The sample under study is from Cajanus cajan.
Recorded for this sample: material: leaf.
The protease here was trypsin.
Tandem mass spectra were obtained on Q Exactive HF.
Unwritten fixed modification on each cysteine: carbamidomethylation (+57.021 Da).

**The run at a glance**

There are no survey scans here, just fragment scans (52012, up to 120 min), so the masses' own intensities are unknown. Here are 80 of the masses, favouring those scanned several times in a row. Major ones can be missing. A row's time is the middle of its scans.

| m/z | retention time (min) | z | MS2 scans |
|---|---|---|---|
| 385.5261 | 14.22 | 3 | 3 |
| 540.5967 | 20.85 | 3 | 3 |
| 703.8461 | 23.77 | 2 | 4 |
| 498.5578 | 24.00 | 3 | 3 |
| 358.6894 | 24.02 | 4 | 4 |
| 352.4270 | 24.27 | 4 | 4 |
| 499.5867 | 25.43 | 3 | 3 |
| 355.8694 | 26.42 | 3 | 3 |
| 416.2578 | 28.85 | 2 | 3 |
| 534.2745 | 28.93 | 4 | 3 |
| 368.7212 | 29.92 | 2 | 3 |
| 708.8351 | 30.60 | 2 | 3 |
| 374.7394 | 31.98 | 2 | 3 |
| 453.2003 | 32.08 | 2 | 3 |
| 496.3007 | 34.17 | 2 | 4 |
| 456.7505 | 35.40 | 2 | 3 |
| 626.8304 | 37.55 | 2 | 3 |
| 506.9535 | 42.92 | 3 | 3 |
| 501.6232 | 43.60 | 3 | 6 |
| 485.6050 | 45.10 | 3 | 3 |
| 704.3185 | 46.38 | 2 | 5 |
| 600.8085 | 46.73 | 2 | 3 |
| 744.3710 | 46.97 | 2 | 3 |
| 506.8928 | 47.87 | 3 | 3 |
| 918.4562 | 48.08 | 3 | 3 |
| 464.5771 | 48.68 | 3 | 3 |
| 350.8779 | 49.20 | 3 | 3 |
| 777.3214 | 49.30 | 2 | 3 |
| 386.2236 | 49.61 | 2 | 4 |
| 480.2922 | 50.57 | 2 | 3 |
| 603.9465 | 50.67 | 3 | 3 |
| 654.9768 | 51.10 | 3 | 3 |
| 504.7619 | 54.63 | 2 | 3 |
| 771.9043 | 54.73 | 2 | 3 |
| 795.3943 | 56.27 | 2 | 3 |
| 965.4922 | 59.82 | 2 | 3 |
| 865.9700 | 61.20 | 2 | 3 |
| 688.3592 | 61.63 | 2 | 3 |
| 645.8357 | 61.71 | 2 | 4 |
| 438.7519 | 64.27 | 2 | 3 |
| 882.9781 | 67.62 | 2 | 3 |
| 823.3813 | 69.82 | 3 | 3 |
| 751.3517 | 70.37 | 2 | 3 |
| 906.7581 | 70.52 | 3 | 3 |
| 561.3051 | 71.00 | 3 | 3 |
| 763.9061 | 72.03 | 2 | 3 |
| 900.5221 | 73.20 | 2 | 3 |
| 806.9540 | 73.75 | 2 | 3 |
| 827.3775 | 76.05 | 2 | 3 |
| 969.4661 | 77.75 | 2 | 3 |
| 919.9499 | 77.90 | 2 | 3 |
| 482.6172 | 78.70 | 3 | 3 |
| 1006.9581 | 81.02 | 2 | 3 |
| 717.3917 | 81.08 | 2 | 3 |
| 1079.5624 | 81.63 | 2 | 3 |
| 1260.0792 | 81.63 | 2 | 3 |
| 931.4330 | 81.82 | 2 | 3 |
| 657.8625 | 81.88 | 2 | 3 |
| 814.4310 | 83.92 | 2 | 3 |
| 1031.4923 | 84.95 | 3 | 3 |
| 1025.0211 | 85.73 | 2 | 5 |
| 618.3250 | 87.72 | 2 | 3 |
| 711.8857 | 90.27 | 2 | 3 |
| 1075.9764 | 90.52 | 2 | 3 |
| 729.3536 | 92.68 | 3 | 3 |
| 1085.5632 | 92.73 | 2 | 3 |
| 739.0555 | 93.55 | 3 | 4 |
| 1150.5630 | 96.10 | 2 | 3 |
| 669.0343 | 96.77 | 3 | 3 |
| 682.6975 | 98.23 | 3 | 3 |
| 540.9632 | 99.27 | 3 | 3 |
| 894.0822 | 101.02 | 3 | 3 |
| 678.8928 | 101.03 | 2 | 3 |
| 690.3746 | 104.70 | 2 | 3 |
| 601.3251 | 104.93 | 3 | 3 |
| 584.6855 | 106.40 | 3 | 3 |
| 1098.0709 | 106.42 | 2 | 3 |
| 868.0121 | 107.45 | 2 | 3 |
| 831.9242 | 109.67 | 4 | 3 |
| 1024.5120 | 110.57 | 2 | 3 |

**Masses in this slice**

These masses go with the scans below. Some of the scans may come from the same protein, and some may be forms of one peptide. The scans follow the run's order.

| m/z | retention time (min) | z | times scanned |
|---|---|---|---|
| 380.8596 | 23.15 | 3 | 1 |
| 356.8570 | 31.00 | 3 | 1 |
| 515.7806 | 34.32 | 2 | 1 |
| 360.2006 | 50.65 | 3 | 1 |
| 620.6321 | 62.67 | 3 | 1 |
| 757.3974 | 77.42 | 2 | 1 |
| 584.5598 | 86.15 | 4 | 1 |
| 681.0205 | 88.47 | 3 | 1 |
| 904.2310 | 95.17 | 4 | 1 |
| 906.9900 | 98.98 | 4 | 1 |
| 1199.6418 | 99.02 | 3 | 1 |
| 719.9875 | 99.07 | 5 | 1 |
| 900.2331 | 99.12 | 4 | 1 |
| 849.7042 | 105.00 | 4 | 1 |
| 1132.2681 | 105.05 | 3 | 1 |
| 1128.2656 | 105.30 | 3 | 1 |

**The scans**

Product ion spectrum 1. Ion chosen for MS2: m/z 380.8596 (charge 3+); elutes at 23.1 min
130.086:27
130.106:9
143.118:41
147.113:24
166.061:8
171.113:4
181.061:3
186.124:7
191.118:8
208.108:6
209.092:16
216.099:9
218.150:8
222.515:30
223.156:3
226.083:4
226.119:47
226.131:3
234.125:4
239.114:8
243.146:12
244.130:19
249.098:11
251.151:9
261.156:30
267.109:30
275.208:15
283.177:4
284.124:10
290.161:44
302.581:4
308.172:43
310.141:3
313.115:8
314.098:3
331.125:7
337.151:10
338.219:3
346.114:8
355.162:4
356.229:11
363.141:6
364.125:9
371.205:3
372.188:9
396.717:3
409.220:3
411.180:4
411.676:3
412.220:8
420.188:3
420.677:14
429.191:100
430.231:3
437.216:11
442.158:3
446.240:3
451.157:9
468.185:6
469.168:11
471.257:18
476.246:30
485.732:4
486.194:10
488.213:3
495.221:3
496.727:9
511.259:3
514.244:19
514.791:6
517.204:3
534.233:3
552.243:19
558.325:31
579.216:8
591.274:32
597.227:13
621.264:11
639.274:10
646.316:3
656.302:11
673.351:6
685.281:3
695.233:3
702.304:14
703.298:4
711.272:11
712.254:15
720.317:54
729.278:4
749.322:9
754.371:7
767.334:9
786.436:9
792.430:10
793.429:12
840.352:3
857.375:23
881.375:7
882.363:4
Peptide candidates:
1. LGIHEDSQNK (confidence 99%)
From: a variant or close relative of Heat shock cognate protein 80 (KK1_028443, A0A151S4L4)
Ions assigned:
y1-NH3: 130.086
a2: 143.118
y1: 147.113
b2: 171.113
y2-H2O: 243.146
y2-NH3: 244.130
y2: 261.156
int GIH: 308.172
int DSQ-H2O: 313.115
int DSQ: 331.125
y3-H2O: 371.205
y3-NH3: 372.188
y7-H2O^2+: 420.188
y7-NH3^2+: 420.677
y7^2+: 429.191
int GIHE: 437.216
int HEDS: 469.168
y4: 476.246
y8^2+: 485.732
int IHED: 495.221
y9^2+: 514.244
y5: 591.274
y6-H2O: 702.304
y6: 720.317
y7-NH3: 840.352
y7: 857.375
Another precursor seems to contribute: IGGKLDPADKK, charge 3, m/z 381.22; its peaks: y2 275.208, b4 356.229, y5 558.325, y6 673.351, y7 786.436

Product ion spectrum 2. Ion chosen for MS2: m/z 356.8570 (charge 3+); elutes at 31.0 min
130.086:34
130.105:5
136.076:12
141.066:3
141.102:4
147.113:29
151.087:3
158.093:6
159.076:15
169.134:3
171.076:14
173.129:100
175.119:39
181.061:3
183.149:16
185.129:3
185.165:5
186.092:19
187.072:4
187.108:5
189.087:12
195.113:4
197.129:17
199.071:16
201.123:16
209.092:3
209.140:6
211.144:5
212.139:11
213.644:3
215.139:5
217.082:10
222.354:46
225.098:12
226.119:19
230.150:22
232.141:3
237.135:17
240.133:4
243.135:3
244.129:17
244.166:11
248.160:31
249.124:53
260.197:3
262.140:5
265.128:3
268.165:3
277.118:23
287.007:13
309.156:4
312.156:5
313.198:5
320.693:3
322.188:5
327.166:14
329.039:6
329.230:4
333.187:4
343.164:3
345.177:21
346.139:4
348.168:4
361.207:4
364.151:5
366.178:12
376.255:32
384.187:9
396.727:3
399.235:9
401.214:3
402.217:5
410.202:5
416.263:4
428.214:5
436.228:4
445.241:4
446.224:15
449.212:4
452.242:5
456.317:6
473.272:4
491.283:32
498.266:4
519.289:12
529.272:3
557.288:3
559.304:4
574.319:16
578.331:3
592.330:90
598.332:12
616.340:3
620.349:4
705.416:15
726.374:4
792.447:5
Peptide candidates:
1. FESLTDKTK (confidence 99%)
From: a variant or close relative of Heat shock cognate protein 80 (KK1_028443, A0A151S4L4)
Ions assigned:
y1-NH3: 130.086
y1: 147.113
y2-H2O: 230.150
y2: 248.160
a2: 249.124
b2: 277.118
int TDK-H2O: 327.166
int TDK: 345.177
b3-H2O: 346.139
b3: 364.151
y3: 376.255
y7^2+: 396.727
int TDKT: 446.224
y8-H2O^2+: 452.242
y4-H2O: 473.272
y4: 491.283
y5-H2O: 574.319
y5: 592.330
y6: 705.416
y7: 792.447

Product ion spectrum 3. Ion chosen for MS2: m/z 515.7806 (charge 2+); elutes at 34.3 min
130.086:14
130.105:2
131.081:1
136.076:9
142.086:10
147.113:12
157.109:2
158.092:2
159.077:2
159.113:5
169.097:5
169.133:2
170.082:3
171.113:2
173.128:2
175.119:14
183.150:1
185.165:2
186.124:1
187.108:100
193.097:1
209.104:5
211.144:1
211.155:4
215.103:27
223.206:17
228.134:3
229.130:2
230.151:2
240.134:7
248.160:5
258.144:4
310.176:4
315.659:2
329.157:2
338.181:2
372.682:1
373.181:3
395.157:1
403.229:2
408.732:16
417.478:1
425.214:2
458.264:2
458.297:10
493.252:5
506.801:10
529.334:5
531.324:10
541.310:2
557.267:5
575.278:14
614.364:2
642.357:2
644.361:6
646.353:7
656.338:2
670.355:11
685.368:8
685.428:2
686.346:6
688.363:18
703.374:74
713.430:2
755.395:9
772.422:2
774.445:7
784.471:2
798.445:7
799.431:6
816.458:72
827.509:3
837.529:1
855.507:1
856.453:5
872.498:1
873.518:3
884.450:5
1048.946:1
Peptide candidates:
1. DVLGDRVEK (confidence 99%)
From: a variant or close relative of Heat shock cognate protein 80 (KK1_028443, A0A151S4L4)
Ions assigned:
y1-NH3: 130.086
y1: 147.113
int LG: 171.113
a2: 187.108
b2: 215.103
y2-H2O: 258.144
b3-H2O: 310.176
int GDR: 329.157
y7^2+: 408.732
y8^2+: 458.264
y4: 531.324
y5: 646.353
b6: 656.338
y6-H2O: 685.368
y6-NH3: 686.346
y6: 703.374
y7-H2O: 798.445
y7-NH3: 799.431
y7: 816.458
a8: 856.453
b8: 884.450

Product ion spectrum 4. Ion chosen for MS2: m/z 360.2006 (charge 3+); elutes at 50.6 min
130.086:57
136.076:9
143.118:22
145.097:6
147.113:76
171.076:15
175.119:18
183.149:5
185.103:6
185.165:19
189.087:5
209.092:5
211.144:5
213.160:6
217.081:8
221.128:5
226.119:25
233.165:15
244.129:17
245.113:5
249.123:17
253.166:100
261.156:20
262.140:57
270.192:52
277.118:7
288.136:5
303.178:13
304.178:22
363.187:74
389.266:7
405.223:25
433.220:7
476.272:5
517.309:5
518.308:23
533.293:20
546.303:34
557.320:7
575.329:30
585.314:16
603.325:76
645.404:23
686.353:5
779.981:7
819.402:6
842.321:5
Peptide candidates:
1. IRFEGLTDK (confidence 99%)
From: Heat shock cognate protein 80 (KK1_028443, A0A151S4L4)
Ions assigned:
y1-NH3: 130.086
y1: 147.113
int TD-CO: 189.087
int TD: 217.081
y2-H2O: 244.129
y2-NH3: 245.113
int FE-CO: 249.123
b2-NH3: 253.166
y2: 262.140
b2: 270.192
int FE: 277.118
int RF: 304.178
y3: 363.187
a3: 389.266
int RFE: 433.220
y4: 476.272
a4: 518.308
y5: 533.293
b4: 546.303
a5: 575.329
b5-H2O: 585.314
b5: 603.325

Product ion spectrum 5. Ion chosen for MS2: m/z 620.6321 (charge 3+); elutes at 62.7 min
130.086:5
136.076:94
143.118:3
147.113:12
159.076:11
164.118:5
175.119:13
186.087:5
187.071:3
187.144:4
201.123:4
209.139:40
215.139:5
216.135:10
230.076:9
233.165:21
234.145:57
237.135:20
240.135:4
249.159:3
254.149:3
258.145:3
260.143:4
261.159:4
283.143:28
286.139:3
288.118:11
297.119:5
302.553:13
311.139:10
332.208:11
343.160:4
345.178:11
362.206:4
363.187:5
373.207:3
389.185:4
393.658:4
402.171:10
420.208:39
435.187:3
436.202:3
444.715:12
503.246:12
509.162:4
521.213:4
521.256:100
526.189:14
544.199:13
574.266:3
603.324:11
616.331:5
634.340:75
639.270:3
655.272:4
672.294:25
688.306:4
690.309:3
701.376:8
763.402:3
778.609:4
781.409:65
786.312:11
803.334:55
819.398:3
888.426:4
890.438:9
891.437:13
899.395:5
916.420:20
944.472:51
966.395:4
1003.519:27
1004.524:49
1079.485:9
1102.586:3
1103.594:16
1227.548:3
Peptide candidates:
1. MKEGQNDIYFITGESK (confidence 99%)
From: a variant or close relative of Heat shock cognate protein 80 (KK1_028443, A0A151S4L4)
Ions assigned:
y1-NH3: 130.086
Imm-Y: 136.076
y1: 147.113
int TG: 159.076
int GQ: 186.087
int EG: 187.071
int IT-CO: 187.144
int IT: 215.139
y2-H2O: 216.135
int ND: 230.076
int FI-CO: 233.165
y2: 234.145
int KE-H2O: 240.135
int KE: 258.145
b2: 260.143
int FI: 261.159
int YF-CO: 283.143
int TGE: 288.118
int YF: 311.139
int NDI: 343.160
y3-H2O: 345.178
int FIT: 362.206
y3: 363.187
b3: 389.185
b7-NH3^2+: 393.658
b7^2+: 402.171
y4: 420.208
y5-H2O: 503.246
y5: 521.256
b5: 574.266
y6-H2O: 616.331
y6: 634.340
b6: 688.306
y7-H2O: 763.402
y7: 781.409
b7-NH3: 786.312
b7: 803.334
a8: 888.426
b8-NH3: 899.395
b8: 916.420
y8: 944.472
b9: 1079.485

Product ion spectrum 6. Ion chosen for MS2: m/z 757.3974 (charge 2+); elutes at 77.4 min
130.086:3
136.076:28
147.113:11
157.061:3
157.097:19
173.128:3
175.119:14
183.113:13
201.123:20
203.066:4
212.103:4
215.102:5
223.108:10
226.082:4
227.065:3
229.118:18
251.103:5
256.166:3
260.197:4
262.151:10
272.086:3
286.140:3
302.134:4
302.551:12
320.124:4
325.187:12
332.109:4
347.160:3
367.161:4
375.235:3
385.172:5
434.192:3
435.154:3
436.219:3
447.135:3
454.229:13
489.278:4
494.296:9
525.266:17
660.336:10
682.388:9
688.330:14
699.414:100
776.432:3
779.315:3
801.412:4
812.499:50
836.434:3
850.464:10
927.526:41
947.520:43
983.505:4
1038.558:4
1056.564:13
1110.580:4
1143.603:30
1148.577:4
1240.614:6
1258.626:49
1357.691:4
Peptide candidates: no confident match

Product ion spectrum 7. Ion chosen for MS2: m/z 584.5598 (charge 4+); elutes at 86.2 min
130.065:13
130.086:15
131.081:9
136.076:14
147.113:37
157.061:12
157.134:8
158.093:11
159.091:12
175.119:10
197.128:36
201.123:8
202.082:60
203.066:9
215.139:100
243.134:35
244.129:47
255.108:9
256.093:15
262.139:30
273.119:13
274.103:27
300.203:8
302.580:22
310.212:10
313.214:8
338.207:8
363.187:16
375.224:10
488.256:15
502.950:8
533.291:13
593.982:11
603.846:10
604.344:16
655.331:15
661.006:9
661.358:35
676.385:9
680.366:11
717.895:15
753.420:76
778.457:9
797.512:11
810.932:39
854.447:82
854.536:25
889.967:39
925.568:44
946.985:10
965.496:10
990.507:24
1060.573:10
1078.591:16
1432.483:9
Against scan 4, this peptide measures about 1256.63 Da heavier. Recurring here: that scan's y1, y2, y3 and y5.
Peptide candidates:
1. ELISNASDALDKIRFEGLTDK (confidence 99%)
From: Heat shock cognate protein 80 (KK1_028443, A0A151S4L4)
Ions assigned:
y1-NH3: 130.086
y1: 147.113
int IS: 201.123
int SN: 202.082
int SD: 203.066
a2: 215.139
b2: 243.134
y2-H2O: 244.129
int SNA-H2O: 255.108
int ASD-H2O: 256.093
y2: 262.139
int SNA: 273.119
int ASD: 274.103
b3-H2O: 338.207
y3: 363.187
y5: 533.291
y10^2+: 603.846
y11^2+: 661.358
y12^2+: 717.895
y13^2+: 753.420
y14^2+: 810.932
y15^2+: 854.447
y16^2+: 889.967
y17^2+: 946.985
y8: 965.496
y18^2+: 990.507
y9-H2O: 1060.573
y9: 1078.591

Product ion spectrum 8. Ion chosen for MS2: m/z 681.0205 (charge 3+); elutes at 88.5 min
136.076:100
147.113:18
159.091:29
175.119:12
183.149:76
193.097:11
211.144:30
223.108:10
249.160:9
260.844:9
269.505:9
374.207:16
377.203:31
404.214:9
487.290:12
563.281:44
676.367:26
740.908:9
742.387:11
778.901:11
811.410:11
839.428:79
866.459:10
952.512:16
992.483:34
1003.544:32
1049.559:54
Peptide candidates:
1. KHSEFISYPIYLWTEK (confidence 99%)
From: a variant or close relative of Heat shock cognate protein 80 (KK1_028443, A0A151S4L4)
Ions assigned:
Imm-Y: 136.076
y1: 147.113
Imm-W: 159.091
int PI-CO: 183.149
int PI: 211.144
int YPI: 374.207
y3: 377.203
int PIYL: 487.290
y4: 563.281
y5: 676.367
b6: 742.387
b7-H2O: 811.410
y6: 839.428
y7: 952.512
b8: 992.483
y8: 1049.559

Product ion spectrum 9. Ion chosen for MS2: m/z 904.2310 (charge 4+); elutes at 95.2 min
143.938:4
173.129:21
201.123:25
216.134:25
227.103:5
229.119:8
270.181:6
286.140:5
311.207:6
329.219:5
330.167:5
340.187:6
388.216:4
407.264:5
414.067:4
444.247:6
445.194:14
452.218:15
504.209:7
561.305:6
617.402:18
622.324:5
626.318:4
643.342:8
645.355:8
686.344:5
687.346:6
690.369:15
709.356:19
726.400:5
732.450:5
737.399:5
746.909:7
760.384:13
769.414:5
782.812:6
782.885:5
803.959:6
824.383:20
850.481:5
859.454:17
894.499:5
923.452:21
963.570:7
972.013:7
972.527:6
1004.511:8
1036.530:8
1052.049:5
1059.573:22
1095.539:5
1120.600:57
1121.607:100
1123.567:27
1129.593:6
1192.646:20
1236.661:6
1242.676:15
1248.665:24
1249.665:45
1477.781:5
Peptide candidates:
1. SKLDAQPELFIHIIPDKTNNTLSIVDSGIGM[Oxidation]TK via the M+2 peak (confidence 85%)
2. SKLDAQPELFIHIIPDKTN[Deamidated]NTLSIVDSGIGM[Oxidation]TK via the M+1 peak (confidence 5%)
3. SKLDAQPELFIHIIPDKTNN[Deamidated]TLSIVDSGIGM[Oxidation]TK via the M+1 peak (confidence 5%)
A deamidated peptide is hard to tell from a heavier isotope of the unmodified one.
From: Heat shock cognate protein 80 (KK1_028443, A0A151S4L4)
Ions assigned under the best match:
b2: 216.134
b3-H2O: 311.207
b3: 329.219
int PEL: 340.187
y4-CH4SO: 388.216
b4: 444.247
y4: 452.218
y6: 622.324
b6-NH3: 626.318
b6: 643.342
y7-CH4SO: 645.355
b12^2+: 690.369
y7: 709.356
int PELFIH: 737.399
b13^2+: 746.909
y8-CH4SO: 760.384
y8: 824.383
y9-CH4SO: 859.454
y9: 923.452
y10: 1036.530
y11-CH4SO: 1059.573
y11: 1123.567
b10: 1129.593
y12: 1236.661
b11: 1242.676

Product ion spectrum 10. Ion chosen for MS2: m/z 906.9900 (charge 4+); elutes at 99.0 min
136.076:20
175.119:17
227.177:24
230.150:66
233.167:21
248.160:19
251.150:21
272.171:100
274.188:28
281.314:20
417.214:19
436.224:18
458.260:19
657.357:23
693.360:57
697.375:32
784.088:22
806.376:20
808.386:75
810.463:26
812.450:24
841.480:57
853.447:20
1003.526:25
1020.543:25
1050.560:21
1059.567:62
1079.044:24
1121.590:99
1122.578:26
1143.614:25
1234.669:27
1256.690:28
Peptide candidates:
1. TKLDAQPELFIHIIPDKTNNTLTIVDSGIGMTK via the M+1 peak (confidence 90%)
From: a variant or close relative of Heat shock cognate protein 80 (KK1_028443, A0A151S4L4)
Ions assigned:
int II: 227.177
b2: 230.150
y2: 248.160
int IH: 251.150
y4: 436.224
b4: 458.260
b6: 657.357
y7: 693.360
b12^2+: 697.375
y8: 808.386
b14^2+: 810.463
y10-NH3: 1003.526
y10: 1020.543
y20-H2O^2+: 1050.560
y20^2+: 1059.567
y11: 1121.590
b10: 1143.614
y12: 1234.669
b11: 1256.690

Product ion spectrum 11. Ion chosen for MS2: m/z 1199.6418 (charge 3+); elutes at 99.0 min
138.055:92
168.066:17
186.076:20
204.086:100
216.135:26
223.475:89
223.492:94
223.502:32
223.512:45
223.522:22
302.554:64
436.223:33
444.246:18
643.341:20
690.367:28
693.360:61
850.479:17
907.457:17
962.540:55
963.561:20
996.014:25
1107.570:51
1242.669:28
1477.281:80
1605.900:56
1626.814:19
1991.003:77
Peptide candidates:
1. SKLDAQPELFIHIIPDKTNNTLSIVDSGIGMTK via the M+1 peak (confidence 90%)
From: Heat shock cognate protein 80 (KK1_028443, A0A151S4L4)
Ions assigned:
b2: 216.135
y4: 436.223
b4: 444.246
b6: 643.341
b12^2+: 690.367
y7: 693.360
y9: 907.457
y19^2+: 996.014
y11: 1107.570
b11: 1242.669
y27^2+: 1477.281
b14: 1605.900
y19: 1991.003

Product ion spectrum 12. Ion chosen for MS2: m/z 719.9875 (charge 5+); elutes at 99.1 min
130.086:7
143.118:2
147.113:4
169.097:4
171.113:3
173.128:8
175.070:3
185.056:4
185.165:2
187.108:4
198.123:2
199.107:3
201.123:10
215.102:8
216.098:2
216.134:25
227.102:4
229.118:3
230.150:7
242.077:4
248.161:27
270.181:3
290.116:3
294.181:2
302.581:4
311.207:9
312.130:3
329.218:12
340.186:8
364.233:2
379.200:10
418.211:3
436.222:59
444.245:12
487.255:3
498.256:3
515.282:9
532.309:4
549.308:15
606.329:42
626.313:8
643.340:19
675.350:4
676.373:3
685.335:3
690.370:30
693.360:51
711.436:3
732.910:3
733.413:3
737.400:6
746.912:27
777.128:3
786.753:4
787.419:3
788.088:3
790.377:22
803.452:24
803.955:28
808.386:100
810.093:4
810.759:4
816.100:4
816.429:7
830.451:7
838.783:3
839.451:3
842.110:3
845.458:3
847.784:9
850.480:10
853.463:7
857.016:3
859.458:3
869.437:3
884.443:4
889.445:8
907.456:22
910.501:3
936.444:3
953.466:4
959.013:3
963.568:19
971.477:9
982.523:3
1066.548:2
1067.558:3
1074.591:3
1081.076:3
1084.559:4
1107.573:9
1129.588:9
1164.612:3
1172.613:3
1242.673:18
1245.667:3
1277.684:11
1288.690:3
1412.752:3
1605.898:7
Peptide candidates:
1. SKLDAQPELFIHIIPDKTNNTLSIVDSGIGMTK (confidence 99%)
From: Heat shock cognate protein 80 (KK1_028443, A0A151S4L4)
Ions assigned:
y1-NH3: 130.086
int GI-CO: 143.118
y1: 147.113
int GI: 171.113
int LS-CO: 173.128
int VD-CO: 187.108
b2-H2O: 198.123
b2-NH3: 199.107
int LS: 201.123
int VD: 215.102
int TN: 216.098
b2: 216.134
int PE: 227.102
int LD: 229.118
y2-H2O: 230.150
y2: 248.161
int GMT: 290.116
b3-H2O: 311.207
b3: 329.218
int PEL: 340.186
int IHI: 364.233
y3: 379.200
y4-H2O: 418.211
y4: 436.222
b4: 444.245
int PELF: 487.255
b5-NH3: 498.256
b5: 515.282
y5: 549.308
y6: 606.329
b6-NH3: 626.313
b6: 643.340
y7-H2O: 675.350
b12^2+: 690.370
y7: 693.360
int PELFIH: 737.400
b13^2+: 746.912
y8-H2O: 790.377
b14^2+: 803.452
b14^2+ isotope: 803.955
y8: 808.386
b22^3+: 830.451
b23^3+: 859.458
b8: 869.437
y9-H2O: 889.445
y9: 907.456
b9: 982.523
b19^2+: 1081.076
y11: 1107.573
b10: 1129.588
b11: 1242.673
b23^2+: 1288.690
b14: 1605.898

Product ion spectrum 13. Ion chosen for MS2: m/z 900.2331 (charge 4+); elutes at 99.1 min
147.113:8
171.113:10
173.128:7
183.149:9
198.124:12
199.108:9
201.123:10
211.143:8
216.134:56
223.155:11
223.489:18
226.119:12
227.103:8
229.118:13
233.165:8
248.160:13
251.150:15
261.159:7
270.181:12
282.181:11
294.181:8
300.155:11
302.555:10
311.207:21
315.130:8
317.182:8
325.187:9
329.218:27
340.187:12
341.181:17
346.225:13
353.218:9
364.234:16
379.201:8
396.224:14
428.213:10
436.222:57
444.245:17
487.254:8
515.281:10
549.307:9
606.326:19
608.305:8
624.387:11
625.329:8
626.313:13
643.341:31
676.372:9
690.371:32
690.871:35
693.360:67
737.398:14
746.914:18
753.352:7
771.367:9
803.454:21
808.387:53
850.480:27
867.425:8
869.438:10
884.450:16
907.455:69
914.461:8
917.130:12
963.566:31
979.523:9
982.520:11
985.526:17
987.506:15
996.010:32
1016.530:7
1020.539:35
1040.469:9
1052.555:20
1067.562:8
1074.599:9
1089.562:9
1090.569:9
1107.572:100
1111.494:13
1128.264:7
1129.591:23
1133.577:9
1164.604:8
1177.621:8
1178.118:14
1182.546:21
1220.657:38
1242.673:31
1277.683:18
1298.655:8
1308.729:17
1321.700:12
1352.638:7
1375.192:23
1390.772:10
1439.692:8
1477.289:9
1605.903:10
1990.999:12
Peptide candidates:
1. SKLDAQPELFIHIIPDKTNNTLSIVDSGIGMTK via the M+2 peak (confidence 99%)
From: Heat shock cognate protein 80 (KK1_028443, A0A151S4L4)
Ions assigned:
y1: 147.113
int GI: 171.113
int LS-CO: 173.128
int IP-CO: 183.149
b2-H2O: 198.124
b2-NH3: 199.108
int LS: 201.123
int IP: 211.143
b2: 216.134
int IH-CO: 223.155
int QP: 226.119
int PE: 227.103
int LD: 229.118
int LF-CO: 233.165
y2: 248.160
int IH: 251.150
int LF: 261.159
int LDA: 300.155
b3-H2O: 311.207
int DAQ: 315.130
b3: 329.218
int PEL: 340.187
int PDK: 341.181
int IHI: 364.234
y3: 379.201
int LDAQ: 428.213
y4: 436.222
b4: 444.245
int PELF: 487.254
b5: 515.281
y5: 549.307
y6: 606.326
b6-H2O: 625.329
b6-NH3: 626.313
b6: 643.341
b12^2+: 690.371
b12^2+ isotope: 690.871
y7: 693.360
int PELFIH: 737.398
b13^2+: 746.914
b14^2+: 803.454
y8: 808.387
b8: 869.438
y9: 907.455
b9: 982.520
y19^2+: 996.010
y10: 1020.539
y20^2+: 1052.555
y11-H2O: 1089.562
y11-H2O isotope: 1090.569
y11: 1107.572
b10: 1129.591
y22^2+: 1177.621
y22^2+ isotope: 1178.118
y12: 1220.657
b11: 1242.673
y13: 1321.700
y27^2+: 1477.289
b14: 1605.903
y19: 1990.999

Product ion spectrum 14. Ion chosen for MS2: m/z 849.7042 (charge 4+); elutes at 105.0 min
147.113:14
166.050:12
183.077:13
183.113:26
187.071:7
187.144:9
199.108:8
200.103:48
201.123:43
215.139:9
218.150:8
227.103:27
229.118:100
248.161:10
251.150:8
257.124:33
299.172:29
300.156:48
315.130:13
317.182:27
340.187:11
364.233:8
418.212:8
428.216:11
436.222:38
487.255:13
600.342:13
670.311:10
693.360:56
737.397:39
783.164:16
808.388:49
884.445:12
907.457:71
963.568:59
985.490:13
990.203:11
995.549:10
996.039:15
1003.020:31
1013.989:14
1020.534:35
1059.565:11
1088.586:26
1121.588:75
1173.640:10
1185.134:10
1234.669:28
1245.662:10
Peptide candidates:
1. LDAQPELFIHIIPDKTNNTLTIVDSGIGMTK via the M+1 peak (confidence 90%)
From: a variant or close relative of Heat shock cognate protein 80 (KK1_028443, A0A151S4L4)
Ions assigned:
y1: 147.113
int DA: 187.071
int TL-CO: 187.144
int PE-CO: 199.108
int AQ: 200.103
a2: 201.123
int TL: 215.139
int PE: 227.103
b2: 229.118
y2: 248.161
int IH: 251.150
b3: 300.156
int DAQ: 315.130
int PEL: 340.187
int IHI: 364.233
y4-H2O: 418.212
b4: 428.216
y4: 436.222
int PELF: 487.255
int PELFI: 600.342
int PDKTNN: 670.311
y7: 693.360
int PELFIH: 737.397
y8: 808.388
y9: 907.457
y19^2+: 1003.020
y10: 1020.534
y20^2+: 1059.565
y11: 1121.588
y12: 1234.669

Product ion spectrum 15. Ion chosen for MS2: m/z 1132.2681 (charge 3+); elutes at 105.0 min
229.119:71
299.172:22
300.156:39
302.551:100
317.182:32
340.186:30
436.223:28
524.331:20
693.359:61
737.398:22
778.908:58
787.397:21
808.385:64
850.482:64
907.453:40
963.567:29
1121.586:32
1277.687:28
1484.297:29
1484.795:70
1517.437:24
Peptide candidates:
1. LDAQPELFIHIIPDKTNNTLTIVDSGIGMTK (confidence 90%)
From: a variant or close relative of Heat shock cognate protein 80 (KK1_028443, A0A151S4L4)
Ions assigned:
b2: 229.119
b3: 300.156
int PEL: 340.186
y4: 436.223
y7: 693.359
int PELFIH: 737.398
y8: 808.385
y9: 907.453
y11: 1121.586
b11: 1277.687
y27^2+: 1484.297
y27^2+ isotope: 1484.795

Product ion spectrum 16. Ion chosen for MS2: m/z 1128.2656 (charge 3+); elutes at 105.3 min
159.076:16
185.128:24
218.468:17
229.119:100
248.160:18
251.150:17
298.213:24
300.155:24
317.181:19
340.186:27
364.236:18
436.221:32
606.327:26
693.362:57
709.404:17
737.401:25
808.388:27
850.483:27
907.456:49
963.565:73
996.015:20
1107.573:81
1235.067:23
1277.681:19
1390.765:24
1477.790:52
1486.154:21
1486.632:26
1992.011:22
Peptide candidates:
1. LDAQPELFIHIIPDKTNNTLSIVDSGIGMTK via the M+2 peak (confidence 85%)
From: Heat shock cognate protein 80 (KK1_028443, A0A151S4L4)
Ions assigned:
b2: 229.119
y2: 248.160
int IH: 251.150
b3: 300.155
int PEL: 340.186
int IHI: 364.236
y4: 436.221
y6: 606.327
y7: 693.362
int PELFIH: 737.401
y8: 808.388
y9: 907.456
y19^2+: 996.015
y11: 1107.573
b11: 1277.681
b12: 1390.765

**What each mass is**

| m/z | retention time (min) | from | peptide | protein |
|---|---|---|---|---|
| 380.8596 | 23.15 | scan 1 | LGIHEDSQNK | a variant or close relative of Heat shock cognate protein 80 (A0A151S4L4) |
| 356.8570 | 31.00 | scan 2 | FESLTDKTK | a variant or close relative of Heat shock cognate protein 80 (A0A151S4L4) |
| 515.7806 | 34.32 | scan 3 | DVLGDRVEK | a variant or close relative of Heat shock cognate protein 80 (A0A151S4L4) |
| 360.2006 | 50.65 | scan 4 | IRFEGLTDK | Heat shock cognate protein 80 (A0A151S4L4) |
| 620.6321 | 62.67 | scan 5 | MKEGQNDIYFITGESK | a variant or close relative of Heat shock cognate protein 80 (A0A151S4L4) |
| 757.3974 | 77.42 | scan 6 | unlabelled | - |
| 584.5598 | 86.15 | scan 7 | ELISNASDALDKIRFEGLTDK | Heat shock cognate protein 80 (A0A151S4L4) |
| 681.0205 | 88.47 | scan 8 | KHSEFISYPIYLWTEK | a variant or close relative of Heat shock cognate protein 80 (A0A151S4L4) |
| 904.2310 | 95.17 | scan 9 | SKLDAQPELFIHIIPDKTNNTLSIVDSGIGM[Oxidation]TK via the M+2 peak | Heat shock cognate protein 80 (A0A151S4L4) |
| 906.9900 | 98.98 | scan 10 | TKLDAQPELFIHIIPDKTNNTLTIVDSGIGMTK via the M+1 peak | a variant or close relative of Heat shock cognate protein 80 (A0A151S4L4) |
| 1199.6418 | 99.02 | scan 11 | SKLDAQPELFIHIIPDKTNNTLSIVDSGIGMTK via the M+1 peak | Heat shock cognate protein 80 (A0A151S4L4) |
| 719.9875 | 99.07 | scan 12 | SKLDAQPELFIHIIPDKTNNTLSIVDSGIGMTK | Heat shock cognate protein 80 (A0A151S4L4) |
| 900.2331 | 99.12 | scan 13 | SKLDAQPELFIHIIPDKTNNTLSIVDSGIGMTK via the M+2 peak | Heat shock cognate protein 80 (A0A151S4L4) |
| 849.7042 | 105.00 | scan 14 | LDAQPELFIHIIPDKTNNTLTIVDSGIGMTK via the M+1 peak | a variant or close relative of Heat shock cognate protein 80 (A0A151S4L4) |
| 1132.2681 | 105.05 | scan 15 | LDAQPELFIHIIPDKTNNTLTIVDSGIGMTK | a variant or close relative of Heat shock cognate protein 80 (A0A151S4L4) |
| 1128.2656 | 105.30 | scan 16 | LDAQPELFIHIIPDKTNNTLSIVDSGIGMTK via the M+2 peak | Heat shock cognate protein 80 (A0A151S4L4) |

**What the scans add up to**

- Scans 1, 2, 3, 4, 5, 7, 8, 9, 10, 11, 12, 13, 14, 15 and 16: 11 peptides of Heat shock cognate protein 80 (KK1_028443, A0A151S4L4) or of its close relatives.